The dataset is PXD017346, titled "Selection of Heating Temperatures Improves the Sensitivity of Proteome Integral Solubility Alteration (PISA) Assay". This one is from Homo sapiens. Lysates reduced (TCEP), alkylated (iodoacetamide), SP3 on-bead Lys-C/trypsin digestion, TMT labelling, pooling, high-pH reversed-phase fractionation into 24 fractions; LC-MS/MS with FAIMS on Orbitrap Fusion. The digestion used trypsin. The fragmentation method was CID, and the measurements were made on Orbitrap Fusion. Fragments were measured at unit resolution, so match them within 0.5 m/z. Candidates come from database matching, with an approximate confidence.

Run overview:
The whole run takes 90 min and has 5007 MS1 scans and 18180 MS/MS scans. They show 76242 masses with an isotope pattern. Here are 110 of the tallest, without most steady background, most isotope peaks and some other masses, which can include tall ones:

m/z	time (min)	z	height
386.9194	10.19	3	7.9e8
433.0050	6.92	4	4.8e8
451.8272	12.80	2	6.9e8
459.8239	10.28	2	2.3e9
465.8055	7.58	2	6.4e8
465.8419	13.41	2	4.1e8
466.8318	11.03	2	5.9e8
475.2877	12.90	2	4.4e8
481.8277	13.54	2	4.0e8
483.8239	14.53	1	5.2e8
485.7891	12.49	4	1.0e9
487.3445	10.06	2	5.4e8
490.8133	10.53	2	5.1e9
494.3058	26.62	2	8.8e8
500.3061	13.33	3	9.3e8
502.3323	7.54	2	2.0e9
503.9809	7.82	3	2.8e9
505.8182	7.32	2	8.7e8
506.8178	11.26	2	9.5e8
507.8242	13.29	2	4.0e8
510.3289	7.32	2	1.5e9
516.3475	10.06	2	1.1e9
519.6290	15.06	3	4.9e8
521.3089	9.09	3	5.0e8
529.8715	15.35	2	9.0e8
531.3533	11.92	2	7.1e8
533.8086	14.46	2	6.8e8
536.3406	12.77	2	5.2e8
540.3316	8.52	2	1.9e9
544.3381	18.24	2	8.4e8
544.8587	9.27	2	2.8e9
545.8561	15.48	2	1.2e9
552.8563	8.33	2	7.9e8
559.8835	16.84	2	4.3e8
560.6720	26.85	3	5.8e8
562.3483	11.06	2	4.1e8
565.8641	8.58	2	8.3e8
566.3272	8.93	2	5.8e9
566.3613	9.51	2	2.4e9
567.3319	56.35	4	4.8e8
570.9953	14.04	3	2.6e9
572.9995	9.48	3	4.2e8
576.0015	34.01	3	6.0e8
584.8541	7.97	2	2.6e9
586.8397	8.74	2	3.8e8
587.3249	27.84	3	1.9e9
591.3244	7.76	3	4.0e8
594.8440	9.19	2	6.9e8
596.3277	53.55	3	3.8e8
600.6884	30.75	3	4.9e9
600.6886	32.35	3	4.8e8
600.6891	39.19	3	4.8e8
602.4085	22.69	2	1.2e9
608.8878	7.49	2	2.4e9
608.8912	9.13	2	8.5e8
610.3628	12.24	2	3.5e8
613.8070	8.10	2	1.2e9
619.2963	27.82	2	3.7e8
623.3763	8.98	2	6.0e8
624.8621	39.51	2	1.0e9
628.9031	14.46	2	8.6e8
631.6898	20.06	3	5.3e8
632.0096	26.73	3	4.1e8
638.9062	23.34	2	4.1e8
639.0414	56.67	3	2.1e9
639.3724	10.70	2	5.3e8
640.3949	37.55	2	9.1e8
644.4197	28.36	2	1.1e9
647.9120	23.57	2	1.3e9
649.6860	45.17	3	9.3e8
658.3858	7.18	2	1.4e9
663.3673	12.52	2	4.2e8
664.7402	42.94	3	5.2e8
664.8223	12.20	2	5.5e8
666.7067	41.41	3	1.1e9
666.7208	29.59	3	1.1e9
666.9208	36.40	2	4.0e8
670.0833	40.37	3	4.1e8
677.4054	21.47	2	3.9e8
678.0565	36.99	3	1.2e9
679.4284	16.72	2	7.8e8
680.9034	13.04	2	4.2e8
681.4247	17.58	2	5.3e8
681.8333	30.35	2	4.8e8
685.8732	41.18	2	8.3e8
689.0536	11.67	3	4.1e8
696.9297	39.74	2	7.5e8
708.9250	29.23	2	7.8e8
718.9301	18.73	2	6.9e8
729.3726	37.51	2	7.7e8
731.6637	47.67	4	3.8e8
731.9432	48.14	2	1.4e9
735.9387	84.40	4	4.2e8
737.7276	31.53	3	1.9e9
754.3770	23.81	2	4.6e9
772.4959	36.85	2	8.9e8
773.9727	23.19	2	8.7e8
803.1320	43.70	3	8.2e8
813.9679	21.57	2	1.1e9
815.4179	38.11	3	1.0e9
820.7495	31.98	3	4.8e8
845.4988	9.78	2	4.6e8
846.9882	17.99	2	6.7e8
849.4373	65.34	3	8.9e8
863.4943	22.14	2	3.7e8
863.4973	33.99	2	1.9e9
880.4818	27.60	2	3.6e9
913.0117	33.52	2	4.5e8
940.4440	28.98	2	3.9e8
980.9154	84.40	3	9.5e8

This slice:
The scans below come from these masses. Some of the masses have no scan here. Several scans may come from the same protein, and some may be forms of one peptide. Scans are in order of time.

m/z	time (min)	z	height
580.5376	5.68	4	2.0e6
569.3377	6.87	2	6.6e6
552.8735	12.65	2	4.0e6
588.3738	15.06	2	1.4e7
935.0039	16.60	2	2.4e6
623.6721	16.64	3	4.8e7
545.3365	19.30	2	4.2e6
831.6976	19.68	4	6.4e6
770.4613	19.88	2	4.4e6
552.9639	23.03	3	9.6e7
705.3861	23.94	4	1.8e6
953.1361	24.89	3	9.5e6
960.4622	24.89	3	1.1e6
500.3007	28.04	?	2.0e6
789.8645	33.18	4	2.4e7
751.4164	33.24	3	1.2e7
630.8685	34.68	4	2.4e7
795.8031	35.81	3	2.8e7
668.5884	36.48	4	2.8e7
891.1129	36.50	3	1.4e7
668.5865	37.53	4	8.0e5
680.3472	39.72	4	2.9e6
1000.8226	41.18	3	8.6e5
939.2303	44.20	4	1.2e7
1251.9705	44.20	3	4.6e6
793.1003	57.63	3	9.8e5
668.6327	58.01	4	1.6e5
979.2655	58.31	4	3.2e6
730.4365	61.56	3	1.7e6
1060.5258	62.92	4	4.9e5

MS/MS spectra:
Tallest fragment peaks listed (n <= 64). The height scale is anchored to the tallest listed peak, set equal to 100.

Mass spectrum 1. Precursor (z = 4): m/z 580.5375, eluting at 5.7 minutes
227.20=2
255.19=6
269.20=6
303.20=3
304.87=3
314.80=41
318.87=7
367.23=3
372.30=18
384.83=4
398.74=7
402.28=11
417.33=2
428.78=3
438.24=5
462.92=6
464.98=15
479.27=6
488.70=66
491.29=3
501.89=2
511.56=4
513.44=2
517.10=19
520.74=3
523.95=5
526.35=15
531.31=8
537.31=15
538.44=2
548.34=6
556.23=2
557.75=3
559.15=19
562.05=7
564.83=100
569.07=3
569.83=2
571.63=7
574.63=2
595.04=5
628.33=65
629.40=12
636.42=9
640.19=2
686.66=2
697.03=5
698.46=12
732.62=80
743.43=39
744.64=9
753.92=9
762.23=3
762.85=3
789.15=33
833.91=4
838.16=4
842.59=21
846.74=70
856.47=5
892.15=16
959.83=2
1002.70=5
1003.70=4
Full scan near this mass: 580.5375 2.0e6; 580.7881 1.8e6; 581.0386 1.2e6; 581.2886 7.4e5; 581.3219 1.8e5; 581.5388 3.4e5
Putative peptide: (tmt)-HAVVC(cam)QGC(cam)HNAIDPEVQR
Confidence: confident, 99%
Matched peaks:
| m/z | ion |
|---|---|
| 269.20 | b3^2 |
| 303.20 | y2 |
| 314.80 | y5^2 |
| 367.23 | b1 |
| 372.30 | y6^2 |
| 398.74 | b5^2 |
| 402.28 | y3 |
| 428.78 | y7^2 |
| 438.24 | b2 |
| 464.98 | b10^3 |
| 488.70 | b11^3 |
| 491.29 | b7^2 |
| 526.35 | b12^3 |
| 531.31 | y4 |
| 537.31 | b3 |
| 538.44 | b3 13C |
| 564.83 | b13^3 |
| 628.33 | y5 |
| 629.40 | y5 13C |
| 636.42 | b4 |
| 697.03 | b10^2 |
| 698.46 | y12^2 |
| 732.62 | b11^2 |
| 743.43 | y6 |
| 789.15 | b12^2 |
| 842.59 | y14^2 |
| 846.74 | b13^2 |
| 856.47 | y7 |
| 892.15 | y15^2 |

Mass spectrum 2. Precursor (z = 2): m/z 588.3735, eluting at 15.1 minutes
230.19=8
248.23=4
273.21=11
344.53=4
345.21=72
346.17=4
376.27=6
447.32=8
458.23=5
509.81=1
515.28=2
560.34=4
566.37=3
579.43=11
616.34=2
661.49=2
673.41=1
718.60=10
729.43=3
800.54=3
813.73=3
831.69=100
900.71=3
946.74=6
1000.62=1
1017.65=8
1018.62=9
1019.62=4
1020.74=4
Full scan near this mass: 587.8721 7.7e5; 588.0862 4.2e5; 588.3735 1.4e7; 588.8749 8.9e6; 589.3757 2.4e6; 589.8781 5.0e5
Putative peptide: unknown

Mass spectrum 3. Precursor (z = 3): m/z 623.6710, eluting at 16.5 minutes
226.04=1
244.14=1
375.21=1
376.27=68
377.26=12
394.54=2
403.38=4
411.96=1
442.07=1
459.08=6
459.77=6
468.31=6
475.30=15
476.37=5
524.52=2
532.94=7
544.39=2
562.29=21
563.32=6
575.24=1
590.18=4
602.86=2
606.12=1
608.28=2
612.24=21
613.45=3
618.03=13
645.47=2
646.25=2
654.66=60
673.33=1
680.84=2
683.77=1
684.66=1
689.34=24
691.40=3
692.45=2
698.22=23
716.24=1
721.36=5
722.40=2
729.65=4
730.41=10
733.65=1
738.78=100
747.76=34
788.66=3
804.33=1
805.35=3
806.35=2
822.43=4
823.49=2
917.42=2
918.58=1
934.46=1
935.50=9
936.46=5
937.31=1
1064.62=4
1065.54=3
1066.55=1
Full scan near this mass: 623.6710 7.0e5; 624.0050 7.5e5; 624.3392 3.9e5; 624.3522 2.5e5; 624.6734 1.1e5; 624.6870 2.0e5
Putative peptide: (tmt)-ENTFTIENESVK(tmt)
Confidence: confident, 99%
Matched peaks:
| m/z | ion |
|---|---|
| 376.27 | y1 |
| 377.26 | y1 13C |
| 403.38 | y5^2 |
| 475.30 | y2 |
| 476.37 | y2 13C |
| 524.52 | y7^2 |
| 532.94 | b7^2 |
| 562.29 | y3 |
| 563.32 | y3 13C |
| 618.03 | precursor-H2O^3 |
| 645.47 | b9-H2O^2 |
| 654.66 | b9^2 |
| 691.40 | y4 |
| 692.45 | y4 13C |
| 698.22 | b10^2 |
| 721.36 | b4 |
| 722.40 | b4 13C |
| 738.78 | b11-H2O^2 |
| 747.76 | b11^2 |
| 822.43 | b5 |
| 823.49 | b5 13C |
| 934.46 | y6 |
| 935.50 | b6 |
| 936.46 | b6 13C |
| 1064.62 | b7 |
| 1065.54 | b7 13C |

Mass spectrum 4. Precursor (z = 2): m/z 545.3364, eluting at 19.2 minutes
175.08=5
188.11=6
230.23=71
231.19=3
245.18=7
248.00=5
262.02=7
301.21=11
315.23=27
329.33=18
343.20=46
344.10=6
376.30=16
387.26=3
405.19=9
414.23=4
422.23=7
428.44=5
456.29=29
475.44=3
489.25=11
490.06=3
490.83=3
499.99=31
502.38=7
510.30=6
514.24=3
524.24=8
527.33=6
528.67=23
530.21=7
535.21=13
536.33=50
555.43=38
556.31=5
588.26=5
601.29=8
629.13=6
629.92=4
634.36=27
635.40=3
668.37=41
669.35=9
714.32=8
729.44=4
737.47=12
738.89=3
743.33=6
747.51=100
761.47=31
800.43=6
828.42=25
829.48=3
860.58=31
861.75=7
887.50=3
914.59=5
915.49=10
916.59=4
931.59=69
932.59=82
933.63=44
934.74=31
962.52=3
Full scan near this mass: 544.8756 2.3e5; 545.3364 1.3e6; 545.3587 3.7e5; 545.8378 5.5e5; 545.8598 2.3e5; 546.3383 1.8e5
Putative peptide: (tmt)-IIVLC(cam)SR
Confidence: confident, 99%
Matched peaks:
| m/z | ion |
|---|---|
| 175.08 | y1 |
| 262.02 | y2 |
| 315.23 | a1 |
| 343.20 | b1 |
| 405.19 | y3-NH3 |
| 422.23 | y3 |
| 428.44 | a2 |
| 456.29 | b2 |
| 527.33 | a3 |
| 535.21 | y4 |
| 536.33 | precursor-H2O^2 |
| 555.43 | b3 |
| 556.31 | b3 13C |
| 634.36 | y5 |
| 635.40 | y5 13C |
| 668.37 | b4 |
| 669.35 | b4 13C |
| 729.44 | y6-H2O |
| 747.51 | y6 |
| 800.43 | a5 |
| 828.42 | b5 |
| 829.48 | b5 13C |
| 887.50 | a6 |
| 915.49 | b6 |
| 916.59 | b6 13C |

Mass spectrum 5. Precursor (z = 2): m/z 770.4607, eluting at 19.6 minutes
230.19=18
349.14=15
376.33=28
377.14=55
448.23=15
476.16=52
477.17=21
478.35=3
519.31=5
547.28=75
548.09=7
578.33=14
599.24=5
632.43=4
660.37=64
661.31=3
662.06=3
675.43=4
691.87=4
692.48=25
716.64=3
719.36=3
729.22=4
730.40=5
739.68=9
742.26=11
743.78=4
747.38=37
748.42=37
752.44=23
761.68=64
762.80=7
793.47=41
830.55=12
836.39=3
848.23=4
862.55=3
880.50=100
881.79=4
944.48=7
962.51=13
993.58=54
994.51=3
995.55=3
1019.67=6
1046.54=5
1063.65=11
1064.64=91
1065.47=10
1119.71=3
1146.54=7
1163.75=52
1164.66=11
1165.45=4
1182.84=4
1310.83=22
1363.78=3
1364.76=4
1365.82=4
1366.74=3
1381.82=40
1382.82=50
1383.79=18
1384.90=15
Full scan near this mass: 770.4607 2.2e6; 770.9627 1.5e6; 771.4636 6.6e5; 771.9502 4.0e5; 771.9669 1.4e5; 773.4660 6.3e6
Putative peptide: (tmt)-FVALSTNTTK(tmt)
Confidence: confident, 99%
Matched peaks:
| m/z | ion |
|---|---|
| 349.14 | a1 |
| 376.33 | y1 |
| 377.14 | b1 |
| 448.23 | a2 |
| 476.16 | b2 |
| 519.31 | a3 |
| 547.28 | b3 |
| 548.09 | b3 13C |
| 578.33 | y3 |
| 632.43 | a4 |
| 660.37 | b4 |
| 661.31 | b4 13C |
| 675.43 | y4-NH3 |
| 692.48 | y4 |
| 719.36 | a5 |
| 747.38 | b5 |
| 761.68 | precursor-H2O^2 |
| 793.47 | y5 |
| 830.55 | b6-H2O |
| 862.55 | y6-H2O |
| 880.50 | y6 |
| 944.48 | b7-H2O |
| 962.51 | b7 |
| 993.58 | y7 |
| 994.51 | y7 13C |
| 1063.65 | b8 |
| 1064.64 | y8 |
| 1065.47 | y8 13C |
| 1163.75 | y9 |

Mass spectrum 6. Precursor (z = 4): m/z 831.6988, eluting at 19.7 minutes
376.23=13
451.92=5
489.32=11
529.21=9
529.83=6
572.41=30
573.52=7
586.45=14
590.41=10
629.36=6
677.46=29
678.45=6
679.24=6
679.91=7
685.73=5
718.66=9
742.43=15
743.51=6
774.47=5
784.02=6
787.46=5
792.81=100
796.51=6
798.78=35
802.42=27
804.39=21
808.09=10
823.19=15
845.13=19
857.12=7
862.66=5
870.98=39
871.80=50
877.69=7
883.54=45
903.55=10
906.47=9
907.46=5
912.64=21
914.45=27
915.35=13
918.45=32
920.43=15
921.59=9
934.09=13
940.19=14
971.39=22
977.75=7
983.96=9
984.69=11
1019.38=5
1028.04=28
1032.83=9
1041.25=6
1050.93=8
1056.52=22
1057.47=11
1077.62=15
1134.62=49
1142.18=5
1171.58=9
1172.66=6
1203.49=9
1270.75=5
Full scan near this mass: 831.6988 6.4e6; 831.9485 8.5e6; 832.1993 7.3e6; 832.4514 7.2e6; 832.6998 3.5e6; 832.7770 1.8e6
Putative peptide: (tmt)-NIDGIGDQEVIK(tmt)PENGEHQDSTLK(tmt)
Confidence: confident, 99%
Matched peaks:
| m/z | ion |
|---|---|
| 376.23 | y1 |
| 489.32 | y2 |
| 572.41 | b3 or y3-H2O |
| 586.45 | b9^2 |
| 590.41 | y3 |
| 629.36 | b4 |
| 677.46 | y4 |
| 678.45 | y4 13C |
| 718.66 | y15^3 |
| 742.43 | b5 |
| 743.51 | b5 13C |
| 774.47 | y5-H2O |
| 792.81 | y12^2 |
| 802.42 | b18^3 |
| 804.39 | y17^3 |
| 870.98 | b12^2 |
| 883.54 | b20^3 |
| 903.55 | y6-NH3 |
| 914.45 | b7 |
| 915.35 | b7 13C |
| 918.45 | y21^3 |
| 920.43 | y6 |
| 921.59 | y6 13C |
| 971.39 | y13^2 |
| 983.96 | b14^2 |
| 1028.04 | y14^2 |
| 1041.25 | b15^2 |
| 1171.58 | b9 |
| 1172.66 | b9 13C |
| 1270.75 | b10 |

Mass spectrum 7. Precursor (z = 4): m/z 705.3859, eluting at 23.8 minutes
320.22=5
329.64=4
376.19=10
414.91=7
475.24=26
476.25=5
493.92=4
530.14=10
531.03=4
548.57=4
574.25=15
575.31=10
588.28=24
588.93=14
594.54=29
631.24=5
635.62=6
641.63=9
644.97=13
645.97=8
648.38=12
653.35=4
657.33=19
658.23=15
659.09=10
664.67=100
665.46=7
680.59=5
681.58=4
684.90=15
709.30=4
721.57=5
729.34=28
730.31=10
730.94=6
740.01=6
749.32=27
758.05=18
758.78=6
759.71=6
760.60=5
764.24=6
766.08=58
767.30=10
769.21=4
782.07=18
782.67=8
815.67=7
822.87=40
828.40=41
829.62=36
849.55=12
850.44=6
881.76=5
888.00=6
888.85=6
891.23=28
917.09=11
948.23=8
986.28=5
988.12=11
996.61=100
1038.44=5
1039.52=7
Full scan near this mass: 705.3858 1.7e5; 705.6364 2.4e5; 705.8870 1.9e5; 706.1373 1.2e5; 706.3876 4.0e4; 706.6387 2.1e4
Putative peptide: (tmt)-NADQAVPLHLAC(cam)QQGHFQVVK(tmt)
Confidence: confident, 99%
Matched peaks:
| m/z | ion |
|---|---|
| 376.19 | y1 |
| 475.24 | y2 |
| 476.25 | y2 13C |
| 530.14 | b3 |
| 531.03 | b3 13C |
| 574.25 | y3 |
| 588.28 | b9^2 |
| 594.54 | y13^3 |
| 644.97 | b10^2 |
| 657.33 | b16^3 |
| 664.67 | y15^3 |
| 729.34 | b5 |
| 749.32 | b18^3 |
| 766.08 | y11^2 |
| 782.07 | b19^3 |
| 822.87 | y12^2 |
| 828.40 | b6 |
| 849.55 | y5 |
| 850.44 | y5 13C |
| 891.23 | y13^2 |
| 917.09 | b15^2 |
| 1038.44 | b8 |

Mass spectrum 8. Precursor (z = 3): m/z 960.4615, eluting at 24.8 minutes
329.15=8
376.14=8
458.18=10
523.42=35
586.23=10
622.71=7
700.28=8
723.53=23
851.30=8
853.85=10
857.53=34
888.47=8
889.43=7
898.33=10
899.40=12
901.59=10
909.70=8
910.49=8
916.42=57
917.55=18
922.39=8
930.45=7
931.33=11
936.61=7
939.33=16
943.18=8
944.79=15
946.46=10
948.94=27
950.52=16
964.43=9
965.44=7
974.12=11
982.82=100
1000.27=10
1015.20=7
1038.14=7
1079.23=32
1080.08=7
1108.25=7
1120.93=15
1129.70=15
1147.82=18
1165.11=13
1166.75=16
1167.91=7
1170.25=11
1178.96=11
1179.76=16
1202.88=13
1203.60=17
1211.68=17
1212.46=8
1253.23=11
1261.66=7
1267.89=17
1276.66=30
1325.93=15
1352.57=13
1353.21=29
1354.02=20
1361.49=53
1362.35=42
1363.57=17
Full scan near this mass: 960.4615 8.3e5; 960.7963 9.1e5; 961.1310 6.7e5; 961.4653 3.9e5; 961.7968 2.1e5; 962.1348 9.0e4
Putative peptide: (tmt)-VEQNSEPC(cam)AGSSSESDLQTVFK(tmt) + a sodium ion in place of a proton (+21.982 Da) (site open)
Confidence: probable, 90%
Matched peaks:
| m/z | ion |
|---|---|
| 329.15 | b1 |
| 523.42 | y2 |
| 723.53 | y4 |
| 853.85 | y14^2 |
| 857.53 | b14^2 |
| 888.47 | a6 |
| 899.40 | b6-NH3 |
| 916.42 | b6 |
| 917.55 | b6 13C |
| 982.82 | y16^2 |
| 1015.20 | b17^2 |
| 1038.14 | y17-H2O^2 |
| 1079.23 | b18^2 |
| 1129.70 | b19^2 |
| 1147.82 | y19^2 |
| 1166.75 | y8 |
| 1167.91 | y8 13C |
| 1170.25 | b20-H2O^2 |
| 1178.96 | b20^2 |
| 1211.68 | y20^2 |

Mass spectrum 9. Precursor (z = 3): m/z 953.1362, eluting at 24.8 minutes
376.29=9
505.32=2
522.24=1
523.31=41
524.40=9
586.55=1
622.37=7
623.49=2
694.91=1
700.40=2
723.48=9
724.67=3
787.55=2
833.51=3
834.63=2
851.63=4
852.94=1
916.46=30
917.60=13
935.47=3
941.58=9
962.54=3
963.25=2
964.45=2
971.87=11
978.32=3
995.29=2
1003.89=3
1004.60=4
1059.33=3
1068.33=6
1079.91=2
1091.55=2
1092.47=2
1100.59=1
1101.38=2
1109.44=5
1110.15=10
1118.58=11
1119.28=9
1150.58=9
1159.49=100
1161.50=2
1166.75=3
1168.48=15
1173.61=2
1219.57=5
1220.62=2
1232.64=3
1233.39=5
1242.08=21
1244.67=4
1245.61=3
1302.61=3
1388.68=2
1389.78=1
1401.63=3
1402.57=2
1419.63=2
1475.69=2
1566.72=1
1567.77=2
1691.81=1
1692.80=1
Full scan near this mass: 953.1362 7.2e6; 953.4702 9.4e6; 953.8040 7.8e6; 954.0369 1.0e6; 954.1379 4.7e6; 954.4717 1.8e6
Relative to scan 8, the neutral mass is about 21.98 Da lighter. Recurring here: that scan's b6, y2, y4 and y8. Shifted by that mass, divided by the ion's charge: that scan's b17^2 to 1003.89, b19^2 to 1118.58, y16^2 to 971.87.
Putative peptide: (tmt)-VEQNSEPC(cam)AGSSSESDLQTVFK(tmt)
Confidence: confident, 99%
Matched peaks:
| m/z | ion |
|---|---|
| 376.29 | y1 |
| 523.31 | y2 |
| 524.40 | y2 13C |
| 622.37 | y3 |
| 623.49 | y3 13C |
| 700.40 | b4 |
| 723.48 | y4 |
| 724.67 | y4 13C |
| 787.55 | b5 |
| 833.51 | y5-H2O |
| 851.63 | y5 |
| 916.46 | b6 |
| 917.60 | b6 13C |
| 962.54 | y16-H2O^2 |
| 971.87 | y16^2 |
| 1003.89 | b17^2 |
| 1109.44 | b19-H2O^2 |
| 1118.58 | b19^2 |
| 1159.49 | b20-H2O^2 |
| 1166.75 | y8 |
| 1168.48 | b20^2 |
| 1173.61 | b8 |
| 1232.64 | b21-H2O^2 |
| 1244.67 | b9 |
| 1245.61 | b9 13C |
| 1388.68 | b11 |
| 1389.78 | b11 13C |
| 1475.69 | b12 |
| 1691.81 | b14 |
| 1692.80 | b14 13C |

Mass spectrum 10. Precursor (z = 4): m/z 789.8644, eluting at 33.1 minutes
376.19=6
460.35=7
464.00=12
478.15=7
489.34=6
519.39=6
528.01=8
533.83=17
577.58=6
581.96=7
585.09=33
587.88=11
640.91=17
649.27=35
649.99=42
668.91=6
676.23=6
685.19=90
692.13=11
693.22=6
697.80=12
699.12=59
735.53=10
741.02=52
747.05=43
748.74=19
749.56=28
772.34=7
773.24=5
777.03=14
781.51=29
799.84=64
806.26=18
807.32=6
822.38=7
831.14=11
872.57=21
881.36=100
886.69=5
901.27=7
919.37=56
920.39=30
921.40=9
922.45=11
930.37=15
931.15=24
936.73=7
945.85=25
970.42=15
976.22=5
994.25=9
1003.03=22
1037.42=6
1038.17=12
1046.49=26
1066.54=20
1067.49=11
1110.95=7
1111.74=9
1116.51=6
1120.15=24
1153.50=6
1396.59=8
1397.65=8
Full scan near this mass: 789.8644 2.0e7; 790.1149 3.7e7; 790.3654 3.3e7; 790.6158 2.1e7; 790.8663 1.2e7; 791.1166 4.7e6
Putative peptide: C(cam)AGC(cam)DELIFSNEYTQAENQNWHLK(tmt)
Confidence: confident, 99%
Matched peaks:
| m/z | ion |
|---|---|
| 376.19 | y1 |
| 464.00 | y5^2 |
| 489.34 | y2 |
| 528.01 | y6^2 |
| 533.83 | b9^2 |
| 585.09 | y7^2 |
| 587.88 | y12^3 |
| 649.27 | y8^2 |
| 668.91 | y14^3 |
| 685.19 | y9^2 |
| 697.80 | y15^3 |
| 699.12 | b12^2 |
| 747.05 | y16^3 |
| 799.84 | y11^2 |
| 806.26 | b7 |
| 807.32 | b7 13C |
| 831.14 | b14^2 |
| 881.36 | y12^2 |
| 901.27 | b8-H2O |
| 919.37 | b8 |
| 920.39 | b8 13C |
| 930.37 | b16^2 |
| 945.85 | y13^2 |
| 1046.49 | y15^2 |
| 1066.54 | b9 |
| 1067.49 | b9 13C |
| 1153.50 | b10 |
| 1396.59 | b12 |
| 1397.65 | b12 13C |

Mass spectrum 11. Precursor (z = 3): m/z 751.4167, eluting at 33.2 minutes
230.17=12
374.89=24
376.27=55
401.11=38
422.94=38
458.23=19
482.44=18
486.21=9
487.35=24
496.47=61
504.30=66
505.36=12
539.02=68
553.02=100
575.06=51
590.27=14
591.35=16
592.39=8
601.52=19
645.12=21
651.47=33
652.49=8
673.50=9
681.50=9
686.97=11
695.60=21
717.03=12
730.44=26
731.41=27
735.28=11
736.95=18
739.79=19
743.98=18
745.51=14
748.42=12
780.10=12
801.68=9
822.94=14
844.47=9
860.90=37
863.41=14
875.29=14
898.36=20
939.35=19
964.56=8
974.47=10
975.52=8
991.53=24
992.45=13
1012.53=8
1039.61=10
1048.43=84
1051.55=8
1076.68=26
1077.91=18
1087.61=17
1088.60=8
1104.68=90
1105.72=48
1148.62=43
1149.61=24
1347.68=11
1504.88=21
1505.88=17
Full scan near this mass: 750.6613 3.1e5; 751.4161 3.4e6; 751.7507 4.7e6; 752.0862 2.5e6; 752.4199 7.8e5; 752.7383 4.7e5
Putative peptide: (tmt)-IDRTEFIPSTDPFQK(tmt)
Confidence: confident, 99%
Matched peaks:
| m/z | ion |
|---|---|
| 374.89 | y4^2 |
| 376.27 | y1 |
| 422.94 | b5^2 |
| 458.23 | b2 |
| 487.35 | y2-NH3 |
| 496.47 | b6^2 |
| 504.30 | y2 |
| 505.36 | y2 13C |
| 553.02 | b7^2 |
| 575.06 | y8^2 |
| 601.52 | b8^2 |
| 645.12 | b9^2 |
| 651.47 | y3 |
| 652.49 | y3 13C |
| 695.60 | b10^2 |
| 730.44 | y4-H2O |
| 731.41 | y4-NH3 |
| 743.98 | b11-H2O^2 |
| 745.51 | precursor-H2O^3 |
| 748.42 | y4 |
| 801.68 | b12^2 |
| 844.47 | b5 |
| 863.41 | y5 |
| 875.29 | b13^2 |
| 898.36 | y13^2 |
| 939.35 | b14^2 |
| 964.56 | y6 |
| 974.47 | b6-NH3 |
| 991.53 | b6 |
| 992.45 | b6 13C |
| 1051.55 | y7 |
| 1087.61 | b7-NH3 |
| 1088.60 | b7-NH3 13C |
| 1104.68 | b7 |
| 1105.72 | b7 13C |
| 1148.62 | y8 |
| 1149.61 | y8 13C |
| 1504.88 | b11 |
| 1505.88 | b11 13C |

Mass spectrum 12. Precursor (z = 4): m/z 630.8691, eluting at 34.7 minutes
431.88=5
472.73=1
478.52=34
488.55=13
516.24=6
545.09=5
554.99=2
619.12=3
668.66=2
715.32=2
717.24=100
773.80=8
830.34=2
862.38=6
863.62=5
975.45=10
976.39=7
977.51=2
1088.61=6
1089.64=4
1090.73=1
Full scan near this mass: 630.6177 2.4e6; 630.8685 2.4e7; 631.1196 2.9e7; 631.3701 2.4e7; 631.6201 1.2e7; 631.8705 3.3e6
Putative peptide: (tmt)-IPC(cam)DFLIPVQTQHPIRK(tmt)
Confidence: confident, 99%
Matched peaks:
| m/z | ion |
|---|---|
| 478.52 | y10^3 |
| 488.55 | b6^2 |
| 516.24 | y11^3 |
| 554.99 | y7^2 |
| 619.12 | y8^2 |
| 715.32 | b4 |
| 717.24 | y10^2 |
| 773.80 | y11^2 |
| 862.38 | b5 |
| 975.45 | b6 |
| 976.39 | b6 13C |
| 1088.61 | b7 |

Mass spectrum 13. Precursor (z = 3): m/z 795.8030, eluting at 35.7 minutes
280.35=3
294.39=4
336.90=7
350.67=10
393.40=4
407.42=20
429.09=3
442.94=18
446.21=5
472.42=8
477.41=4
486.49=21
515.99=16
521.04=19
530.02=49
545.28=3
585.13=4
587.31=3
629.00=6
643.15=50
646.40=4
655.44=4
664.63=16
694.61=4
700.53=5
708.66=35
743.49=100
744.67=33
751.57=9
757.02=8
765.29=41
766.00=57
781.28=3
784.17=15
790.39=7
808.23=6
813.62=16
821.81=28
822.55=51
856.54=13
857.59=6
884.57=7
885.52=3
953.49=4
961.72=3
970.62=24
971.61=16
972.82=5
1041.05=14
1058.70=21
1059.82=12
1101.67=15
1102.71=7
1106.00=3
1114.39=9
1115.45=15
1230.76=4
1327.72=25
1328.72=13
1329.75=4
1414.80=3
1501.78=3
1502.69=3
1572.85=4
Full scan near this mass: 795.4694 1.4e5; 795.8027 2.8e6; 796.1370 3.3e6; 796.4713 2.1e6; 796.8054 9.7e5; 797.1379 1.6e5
Putative peptide: (tmt)-K(tmt)IIASSPEMNLPTVSALR
Confidence: confident, 99%
Matched peaks:
| m/z | ion |
|---|---|
| 294.39 | b1^2 |
| 350.67 | b2^2 |
| 407.42 | b3^2 |
| 442.94 | b4^2 |
| 446.21 | y4 |
| 486.49 | b5^2 |
| 521.04 | b6-H2O^2 |
| 530.02 | b6^2 |
| 545.28 | y5 |
| 587.31 | b1 |
| 643.15 | b8^2 |
| 646.40 | y6 |
| 655.44 | y12-H2O^2 |
| 664.63 | y12^2 |
| 700.53 | b2 |
| 708.66 | b9^2 |
| 743.49 | y7 |
| 744.67 | y7 13C |
| 751.57 | y14^2 |
| 765.29 | b10^2 |
| 813.62 | b3 |
| 821.81 | b11^2 |
| 856.54 | y8 |
| 857.59 | y8 13C |
| 884.57 | b4 |
| 885.52 | b4 13C |
| 961.72 | b14-H2O^2 |
| 970.62 | y9 |
| 1041.05 | b16-H2O^2 or b16-NH3^2 |
| 1058.70 | b6 |
| 1059.82 | b6 13C |
| 1101.67 | y10 |
| 1102.71 | y10 13C |
| 1230.76 | y11 |
| 1327.72 | y12 |
| 1328.72 | y12 13C |
| 1414.80 | y13 |
| 1501.78 | y14 |
| 1502.69 | y14 13C |
| 1572.85 | y15 |

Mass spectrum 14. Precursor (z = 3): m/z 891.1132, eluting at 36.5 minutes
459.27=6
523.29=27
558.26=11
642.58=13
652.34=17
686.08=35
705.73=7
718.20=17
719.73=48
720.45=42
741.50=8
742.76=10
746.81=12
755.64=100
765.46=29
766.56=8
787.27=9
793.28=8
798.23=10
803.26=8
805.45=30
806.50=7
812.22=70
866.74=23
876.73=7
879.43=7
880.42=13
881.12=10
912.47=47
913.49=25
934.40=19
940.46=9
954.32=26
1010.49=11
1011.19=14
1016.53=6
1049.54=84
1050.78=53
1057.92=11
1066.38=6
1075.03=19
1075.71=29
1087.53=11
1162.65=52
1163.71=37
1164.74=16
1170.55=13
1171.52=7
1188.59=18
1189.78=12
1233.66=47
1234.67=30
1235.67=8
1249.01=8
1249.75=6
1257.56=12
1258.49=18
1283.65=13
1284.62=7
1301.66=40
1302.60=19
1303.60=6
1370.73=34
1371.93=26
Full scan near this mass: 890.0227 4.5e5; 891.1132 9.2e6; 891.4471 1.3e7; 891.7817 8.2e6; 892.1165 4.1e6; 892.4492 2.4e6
Putative peptide: (tmt)-DNVC(cam)SPGGATIHALHFLESGGFR
Confidence: confident, 99%
Matched peaks:
| m/z | ion |
|---|---|
| 459.27 | b2 |
| 523.29 | y5 |
| 558.26 | b3 |
| 642.58 | b11-H2O^2 |
| 652.34 | y6 |
| 686.08 | y12^2 |
| 719.73 | b12^2 |
| 742.76 | y13^2 |
| 755.64 | b13^2 |
| 765.46 | y7 |
| 766.56 | y7 13C |
| 793.28 | y14^2 |
| 805.45 | b5 |
| 806.50 | b5 13C |
| 812.22 | b14^2 |
| 880.42 | b15^2 |
| 912.47 | y8 |
| 913.49 | y8 13C |
| 934.40 | y18^2 |
| 954.32 | b16^2 |
| 1010.49 | b17^2 |
| 1016.53 | b8 |
| 1049.54 | y9 |
| 1057.92 | y20^2 |
| 1075.03 | b18^2 |
| 1087.53 | b9 |
| 1162.65 | y10 |
| 1163.71 | y10 13C |
| 1170.55 | b10-H2O |
| 1188.59 | b10 |
| 1189.78 | b10 13C |
| 1233.66 | y11 |
| 1234.67 | y11 13C |
| 1249.01 | b22^2 |
| 1283.65 | b11-H2O |
| 1301.66 | b11 |
| 1302.60 | b11 13C |
| 1370.73 | y12 |

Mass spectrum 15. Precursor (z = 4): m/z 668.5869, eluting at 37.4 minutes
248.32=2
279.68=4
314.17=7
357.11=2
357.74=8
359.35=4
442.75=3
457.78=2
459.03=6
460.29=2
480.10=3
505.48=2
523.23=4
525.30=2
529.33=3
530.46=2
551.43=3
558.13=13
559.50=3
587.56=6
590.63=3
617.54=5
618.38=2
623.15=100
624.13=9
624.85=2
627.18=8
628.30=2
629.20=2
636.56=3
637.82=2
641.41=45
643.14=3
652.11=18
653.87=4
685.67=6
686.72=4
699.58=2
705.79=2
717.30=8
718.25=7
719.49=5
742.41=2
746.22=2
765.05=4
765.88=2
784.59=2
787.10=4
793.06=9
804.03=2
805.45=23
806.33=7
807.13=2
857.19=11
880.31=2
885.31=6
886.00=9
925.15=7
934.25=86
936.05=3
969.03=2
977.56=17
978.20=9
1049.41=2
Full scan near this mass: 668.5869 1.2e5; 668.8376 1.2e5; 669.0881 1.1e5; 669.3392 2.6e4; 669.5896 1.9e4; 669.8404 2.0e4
The same neutral mass as scan 14, at another charge. Shared peaks include scan 14's b5, b15^2, y6, y9, y12^2, y13^2, y14^2 and y18^2.
Putative peptide: (tmt)-DNVC(cam)SPGGATIHALHFLESGGFR
Confidence: confident, 99%
Matched peaks:
| m/z | ion |
|---|---|
| 459.03 | b2 |
| 558.13 | b3 |
| 623.15 | y18^3 |
| 652.11 | y6 |
| 685.67 | y12^2 |
| 717.30 | b18^3 |
| 742.41 | y13^2 |
| 793.06 | y14^2 |
| 805.45 | b5 |
| 806.33 | b5 13C |
| 857.19 | y16^2 |
| 880.31 | b15^2 |
| 934.25 | y18^2 |
| 977.56 | y19^2 |
| 1049.41 | y9 |

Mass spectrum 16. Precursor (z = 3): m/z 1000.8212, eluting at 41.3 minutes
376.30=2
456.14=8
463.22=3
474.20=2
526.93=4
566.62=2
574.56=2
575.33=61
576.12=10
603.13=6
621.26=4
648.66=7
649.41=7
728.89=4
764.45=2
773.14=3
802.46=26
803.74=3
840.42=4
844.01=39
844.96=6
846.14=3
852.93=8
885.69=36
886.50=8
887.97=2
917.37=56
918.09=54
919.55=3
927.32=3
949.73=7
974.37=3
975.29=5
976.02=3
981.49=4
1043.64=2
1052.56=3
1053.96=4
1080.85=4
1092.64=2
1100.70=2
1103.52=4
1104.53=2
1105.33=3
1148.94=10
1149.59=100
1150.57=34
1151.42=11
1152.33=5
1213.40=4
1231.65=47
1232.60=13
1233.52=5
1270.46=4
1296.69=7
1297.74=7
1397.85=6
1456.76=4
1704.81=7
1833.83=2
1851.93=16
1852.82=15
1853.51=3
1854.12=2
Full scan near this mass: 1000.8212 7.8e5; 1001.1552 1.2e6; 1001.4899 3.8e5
Putative peptide: (tmt)-ISQEDGDEQPQFTFPPDEFTSK(tmt)
Confidence: confident, 99%
Matched peaks:
| m/z | ion |
|---|---|
| 376.30 | y1 |
| 463.22 | y2 |
| 526.93 | y7^2 |
| 575.33 | y8^2 |
| 728.89 | b11^2 |
| 773.14 | y11^2 |
| 802.46 | b5 |
| 840.42 | y5 |
| 844.01 | b13-H2O^2 |
| 852.93 | b13^2 |
| 885.69 | y13^2 |
| 917.37 | b14-H2O^2 |
| 949.73 | y14^2 |
| 974.37 | b7 |
| 1052.56 | y7 |
| 1103.52 | b8 |
| 1104.53 | b8 13C |
| 1148.94 | y18-H2O^2 or y18-NH3^2 |
| 1149.59 | y8 |
| 1150.57 | y8 13C |
| 1231.65 | b9 |
| 1232.60 | b9 13C |
| 1296.69 | y9 |
| 1297.74 | y9 13C |
| 1397.85 | y10 |
| 1456.76 | b11 |
| 1704.81 | b13 |
| 1851.93 | b14 |
| 1852.82 | b14 13C |

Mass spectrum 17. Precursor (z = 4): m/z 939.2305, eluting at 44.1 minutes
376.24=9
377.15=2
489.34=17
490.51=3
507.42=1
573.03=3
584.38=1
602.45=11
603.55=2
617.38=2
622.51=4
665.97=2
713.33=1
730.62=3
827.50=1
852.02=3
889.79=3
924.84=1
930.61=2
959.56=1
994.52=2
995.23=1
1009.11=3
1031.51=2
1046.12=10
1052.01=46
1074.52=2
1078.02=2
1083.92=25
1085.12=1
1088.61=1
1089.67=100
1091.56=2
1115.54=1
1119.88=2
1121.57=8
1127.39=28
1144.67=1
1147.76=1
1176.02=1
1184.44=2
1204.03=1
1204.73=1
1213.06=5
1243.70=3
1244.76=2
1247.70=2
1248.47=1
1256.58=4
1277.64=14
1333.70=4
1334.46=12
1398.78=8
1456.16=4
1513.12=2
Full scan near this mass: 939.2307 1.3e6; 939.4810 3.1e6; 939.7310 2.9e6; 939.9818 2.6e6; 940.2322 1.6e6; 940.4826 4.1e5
Putative peptide: (tmt)-QDGSPSTELVSGGSDNQVIHWEIEDNQLLK(tmt)
Confidence: confident, 99%
Matched peaks:
| m/z | ion |
|---|---|
| 376.24 | y1 |
| 377.15 | y1 13C |
| 489.34 | y2 |
| 490.51 | y2 13C |
| 602.45 | y3 |
| 603.55 | y3 13C |
| 617.38 | b4 |
| 730.62 | y4 |
| 994.52 | b18^2 |
| 1031.51 | b8 |
| 1243.70 | b10 |
| 1244.76 | b10 13C |
| 1333.70 | b23^2 |
| 1456.16 | b25^2 |

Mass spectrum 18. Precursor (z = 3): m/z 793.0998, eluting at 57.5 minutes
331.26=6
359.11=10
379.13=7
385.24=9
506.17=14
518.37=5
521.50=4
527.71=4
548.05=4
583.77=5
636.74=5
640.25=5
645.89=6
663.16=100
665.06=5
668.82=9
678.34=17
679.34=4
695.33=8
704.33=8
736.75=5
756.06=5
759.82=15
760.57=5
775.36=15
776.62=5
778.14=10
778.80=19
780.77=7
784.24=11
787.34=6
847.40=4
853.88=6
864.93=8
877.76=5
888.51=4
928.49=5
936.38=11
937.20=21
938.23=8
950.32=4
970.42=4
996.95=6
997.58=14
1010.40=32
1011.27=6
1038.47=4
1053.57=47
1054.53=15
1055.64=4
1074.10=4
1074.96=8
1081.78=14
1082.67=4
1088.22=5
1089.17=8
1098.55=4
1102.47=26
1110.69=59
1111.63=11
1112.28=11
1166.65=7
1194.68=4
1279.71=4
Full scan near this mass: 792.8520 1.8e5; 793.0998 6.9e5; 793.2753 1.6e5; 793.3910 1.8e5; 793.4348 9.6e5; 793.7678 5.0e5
Putative peptide: (tmt)-EFPTAYDLLGAFQPGRPLR
Confidence: confident, 99%
Matched peaks:
| m/z | ion |
|---|---|
| 331.26 | a1 |
| 359.11 | b1 |
| 385.24 | y3 |
| 506.17 | b2 |
| 521.50 | y9^2 |
| 640.25 | b9^2 |
| 663.16 | y12^2 |
| 668.82 | b10^2 |
| 678.34 | y6-NH3 |
| 679.34 | y6-NH3 13C |
| 695.33 | y6 |
| 704.33 | b4 or b11^2 |
| 775.36 | b5 |
| 778.14 | b12^2 |
| 936.38 | y17^2 |
| 970.42 | y8 |
| 996.95 | b16^2 |
| 1010.40 | y18^2 |
| 1053.57 | b7 |
| 1054.53 | b7 13C |
| 1098.55 | y10 |
| 1102.47 | b18^2 |
| 1166.65 | b8 |
| 1279.71 | b9 |

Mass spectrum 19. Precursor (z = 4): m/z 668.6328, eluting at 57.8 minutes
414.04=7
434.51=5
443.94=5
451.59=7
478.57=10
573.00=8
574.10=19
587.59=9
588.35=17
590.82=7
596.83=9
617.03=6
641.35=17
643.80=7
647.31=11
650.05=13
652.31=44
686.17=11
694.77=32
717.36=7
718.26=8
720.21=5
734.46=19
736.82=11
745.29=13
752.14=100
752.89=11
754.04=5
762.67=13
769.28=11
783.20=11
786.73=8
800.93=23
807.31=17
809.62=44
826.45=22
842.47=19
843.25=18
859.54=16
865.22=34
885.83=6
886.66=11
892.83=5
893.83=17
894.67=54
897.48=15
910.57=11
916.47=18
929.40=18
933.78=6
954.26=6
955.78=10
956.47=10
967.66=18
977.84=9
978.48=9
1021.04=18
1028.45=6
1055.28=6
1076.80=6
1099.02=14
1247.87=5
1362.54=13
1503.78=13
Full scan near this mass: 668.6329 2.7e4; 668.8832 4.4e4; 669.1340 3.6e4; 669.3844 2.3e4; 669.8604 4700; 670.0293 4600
Putative peptide: (tmt)-IAALEDLVQTLRPHPAEATLQR
Confidence: probable, 90%
Matched peaks:
| m/z | ion |
|---|---|
| 588.35 | y5 |
| 652.31 | b16^3 |
| 694.77 | y12^2 |
| 717.36 | y6 |
| 745.29 | y13^2 |
| 809.62 | y14^2 |
| 842.47 | b6 |
| 893.83 | b14^2 |
| 933.78 | b15-H2O^2 |
| 978.48 | b16^2 |

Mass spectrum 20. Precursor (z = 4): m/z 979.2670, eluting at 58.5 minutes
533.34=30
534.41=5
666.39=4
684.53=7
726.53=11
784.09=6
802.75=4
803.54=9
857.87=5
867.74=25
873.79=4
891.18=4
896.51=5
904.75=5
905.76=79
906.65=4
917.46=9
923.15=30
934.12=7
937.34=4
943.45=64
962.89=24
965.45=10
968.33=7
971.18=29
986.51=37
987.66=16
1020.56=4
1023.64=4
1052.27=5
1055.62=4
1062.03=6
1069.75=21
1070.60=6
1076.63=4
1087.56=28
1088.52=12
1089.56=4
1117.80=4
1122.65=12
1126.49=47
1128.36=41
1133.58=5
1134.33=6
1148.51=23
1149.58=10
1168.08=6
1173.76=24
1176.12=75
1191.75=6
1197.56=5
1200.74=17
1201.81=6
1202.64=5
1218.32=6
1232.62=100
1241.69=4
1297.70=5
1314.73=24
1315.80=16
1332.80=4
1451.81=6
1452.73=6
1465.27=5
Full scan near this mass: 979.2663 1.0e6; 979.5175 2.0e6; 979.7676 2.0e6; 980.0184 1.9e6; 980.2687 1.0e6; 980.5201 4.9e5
Putative peptide: (tmt)-LASASTWSDGGSVRPSYWLVLHNLTPQIDGSTLR
Confidence: probable, 90%
Matched peaks:
| m/z | ion |
|---|---|
| 533.34 | y5 |
| 534.41 | y5 13C |
| 726.53 | y13^2 |
| 867.74 | b22^3 |
| 905.76 | b23^3 |
| 923.15 | y25^3 |
| 943.45 | b24^3 |
| 986.51 | y9 |
| 987.66 | y9 13C |
| 1069.75 | b18^2 |
| 1087.56 | y10 |
| 1088.52 | y10 13C |
| 1126.49 | b19^2 |
| 1128.36 | b29^3 |
| 1148.51 | b9 |
| 1149.58 | b9 13C |
| 1200.74 | y11 |
| 1201.81 | y11 13C |
| 1232.62 | b21^2 |
| 1297.70 | y12-NH3 |
| 1314.73 | y12 |
| 1315.80 | y12 13C |
| 1451.81 | y13 |
| 1452.73 | y13 13C |

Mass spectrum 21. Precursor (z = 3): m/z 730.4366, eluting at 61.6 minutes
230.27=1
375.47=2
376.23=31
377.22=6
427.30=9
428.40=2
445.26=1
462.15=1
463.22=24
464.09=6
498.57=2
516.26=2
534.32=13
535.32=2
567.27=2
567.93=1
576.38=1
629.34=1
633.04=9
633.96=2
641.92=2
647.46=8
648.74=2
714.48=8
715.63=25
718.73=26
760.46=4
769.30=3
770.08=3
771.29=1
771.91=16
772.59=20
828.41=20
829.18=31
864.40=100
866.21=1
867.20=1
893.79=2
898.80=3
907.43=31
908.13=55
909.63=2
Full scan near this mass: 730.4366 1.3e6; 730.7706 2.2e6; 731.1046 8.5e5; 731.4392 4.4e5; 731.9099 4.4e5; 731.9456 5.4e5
Putative peptide: (tmt)-LAQLNPESSLFIIASK(tmt)
Confidence: confident, 99%
Matched peaks:
| m/z | ion |
|---|---|
| 376.23 | y1 |
| 377.22 | y1 13C |
| 463.22 | y2 |
| 464.09 | y2 13C |
| 516.26 | y3-H2O |
| 534.32 | y3 |
| 535.32 | y3 13C |
| 633.04 | b10-H2O^2 |
| 641.92 | b10^2 |
| 647.46 | y4 |
| 715.63 | b11^2 |
| 760.46 | y5 |
| 769.30 | b5 |
| 771.91 | b12^2 |
| 828.41 | b13^2 |
| 864.40 | b14^2 |
| 907.43 | b15^2 or y6 |

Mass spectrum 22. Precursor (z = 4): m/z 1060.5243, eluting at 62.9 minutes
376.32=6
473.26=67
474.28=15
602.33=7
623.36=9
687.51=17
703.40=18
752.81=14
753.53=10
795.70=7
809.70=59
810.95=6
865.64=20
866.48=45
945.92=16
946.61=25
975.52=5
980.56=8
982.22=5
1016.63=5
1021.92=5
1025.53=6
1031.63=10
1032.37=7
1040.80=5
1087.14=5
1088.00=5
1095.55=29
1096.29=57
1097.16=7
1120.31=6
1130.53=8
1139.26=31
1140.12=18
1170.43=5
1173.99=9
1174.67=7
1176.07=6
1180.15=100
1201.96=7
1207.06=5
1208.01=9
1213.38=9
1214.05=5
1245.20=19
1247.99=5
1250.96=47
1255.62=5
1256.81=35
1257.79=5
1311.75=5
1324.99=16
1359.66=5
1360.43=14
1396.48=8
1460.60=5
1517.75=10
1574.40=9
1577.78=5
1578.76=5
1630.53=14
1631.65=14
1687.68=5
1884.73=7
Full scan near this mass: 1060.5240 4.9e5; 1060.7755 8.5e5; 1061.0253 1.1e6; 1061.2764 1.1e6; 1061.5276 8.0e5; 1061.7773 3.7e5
Putative peptide: (tmt)-LSSFSHEEVQMILC(cam)GNQSPSWAAEDIINYTEPK(tmt)
Confidence: confident, 99%
Matched peaks:
| m/z | ion |
|---|---|
| 376.32 | y1 |
| 473.26 | y2 |
| 474.28 | y2 13C |
| 602.33 | y3 |
| 623.36 | b9^2 |
| 687.51 | b10^2 |
| 703.40 | y4 |
| 752.81 | b11^2 |
| 809.70 | b12^2 |
| 866.48 | y5 |
| 945.92 | b14^2 |
| 980.56 | y6 |
| 982.22 | y15^2 |
| 1016.63 | y16-H2O^2 |
| 1025.53 | y16^2 |
| 1031.63 | b16^2 |
| 1095.55 | b17^2 |
| 1139.26 | b18^2 |
| 1311.75 | y21^2 |
| 1630.53 | b27^2 |

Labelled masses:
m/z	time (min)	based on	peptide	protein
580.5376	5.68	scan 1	(tmt)-HAVVC(cam)QGC(cam)HNAIDPEVQR	TES
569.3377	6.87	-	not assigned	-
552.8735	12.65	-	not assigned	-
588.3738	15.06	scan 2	not assigned	-
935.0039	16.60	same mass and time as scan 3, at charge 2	(tmt)-ENTFTIENESVK(tmt)	ELP2
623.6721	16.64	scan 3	(tmt)-ENTFTIENESVK(tmt)	ELP2
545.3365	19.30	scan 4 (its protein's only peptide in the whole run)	(tmt)-IIVLC(cam)SR	IL17RA (rests on one peptide)
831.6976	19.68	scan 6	(tmt)-NIDGIGDQEVIK(tmt)PENGEHQDSTLK(tmt)	UBR7
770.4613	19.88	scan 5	(tmt)-FVALSTNTTK(tmt)	GPI
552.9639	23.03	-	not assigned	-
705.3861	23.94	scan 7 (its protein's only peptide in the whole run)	(tmt)-NADQAVPLHLAC(cam)QQGHFQVVK(tmt)	ANKRD27 (rests on one peptide)
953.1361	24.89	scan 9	(tmt)-VEQNSEPC(cam)AGSSSESDLQTVFK(tmt)	UBR7
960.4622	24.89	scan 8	(tmt)-VEQNSEPC(cam)AGSSSESDLQTVFK(tmt) + a sodium ion in place of a proton (+21.982 Da) (site open)	UBR7
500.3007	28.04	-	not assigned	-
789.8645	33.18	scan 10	C(cam)AGC(cam)DELIFSNEYTQAENQNWHLK(tmt)	TES
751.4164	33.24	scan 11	(tmt)-IDRTEFIPSTDPFQK(tmt)	CCDC134
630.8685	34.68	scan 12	(tmt)-IPC(cam)DFLIPVQTQHPIRK(tmt)	GPI
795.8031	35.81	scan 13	(tmt)-K(tmt)IIASSPEMNLPTVSALR	PYCR2
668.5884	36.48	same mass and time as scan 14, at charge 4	(tmt)-DNVC(cam)SPGGATIHALHFLESGGFR	PYCR2
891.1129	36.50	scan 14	(tmt)-DNVC(cam)SPGGATIHALHFLESGGFR	PYCR2
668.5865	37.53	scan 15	(tmt)-DNVC(cam)SPGGATIHALHFLESGGFR	PYCR2
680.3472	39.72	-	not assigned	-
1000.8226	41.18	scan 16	(tmt)-ISQEDGDEQPQFTFPPDEFTSK(tmt)	HECTD1
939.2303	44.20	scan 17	(tmt)-QDGSPSTELVSGGSDNQVIHWEIEDNQLLK(tmt)	ELP2
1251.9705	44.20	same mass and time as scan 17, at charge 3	(tmt)-QDGSPSTELVSGGSDNQVIHWEIEDNQLLK(tmt)	ELP2
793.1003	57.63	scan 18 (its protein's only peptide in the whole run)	(tmt)-EFPTAYDLLGAFQPGRPLR	THEMIS2 (rests on one peptide)
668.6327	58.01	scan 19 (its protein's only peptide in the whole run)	(tmt)-IAALEDLVQTLRPHPAEATLQR	UBXN11 (rests on one peptide)
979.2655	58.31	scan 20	(tmt)-LASASTWSDGGSVRPSYWLVLHNLTPQIDGSTLR	TNRC6B
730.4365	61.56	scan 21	(tmt)-LAQLNPESSLFIIASK(tmt)	GPI
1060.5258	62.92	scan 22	(tmt)-LSSFSHEEVQMILC(cam)GNQSPSWAAEDIINYTEPK(tmt)	HECTD1

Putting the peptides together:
- Scans 1 and 10: 2 peptides of Testin (TES, Q9UGI8). These scans cover residues 301-324 and 357-374 of its 421 residues.
- Scans 3 and 17: 2 peptides of Elongator complex protein 2 (ELP2, Q6IA86). These scans cover residues 70-99 and 257-268 of its 826 residues.
- Scans 5, 12 and 21: 3 peptides of Glucose-6-phosphate isomerase (GPI, P06744). These scans cover residues 196-211, 243-252 and 402-418 of its 558 residues.
- Scans 6, 8 and 9: 2 peptides of Putative E3 ubiquitin-protein ligase UBR7 (UBR7, Q8N806). These scans cover residues 214-237 and 253-274 of its 425 residues.
- Scans 13, 14 and 15: 2 peptides of Pyrroline-5-carboxylate reductase 2 (PYCR2, Q96C36). These scans cover residues 29-46 and 229-251 of its 320 residues.
- Scans 16 and 22: 2 peptides of E3 ubiquitin-protein ligase HECTD1 (HECTD1, Q9ULT8). These scans cover residues 2018-2039 and 2478-2510 of its 2610 residues.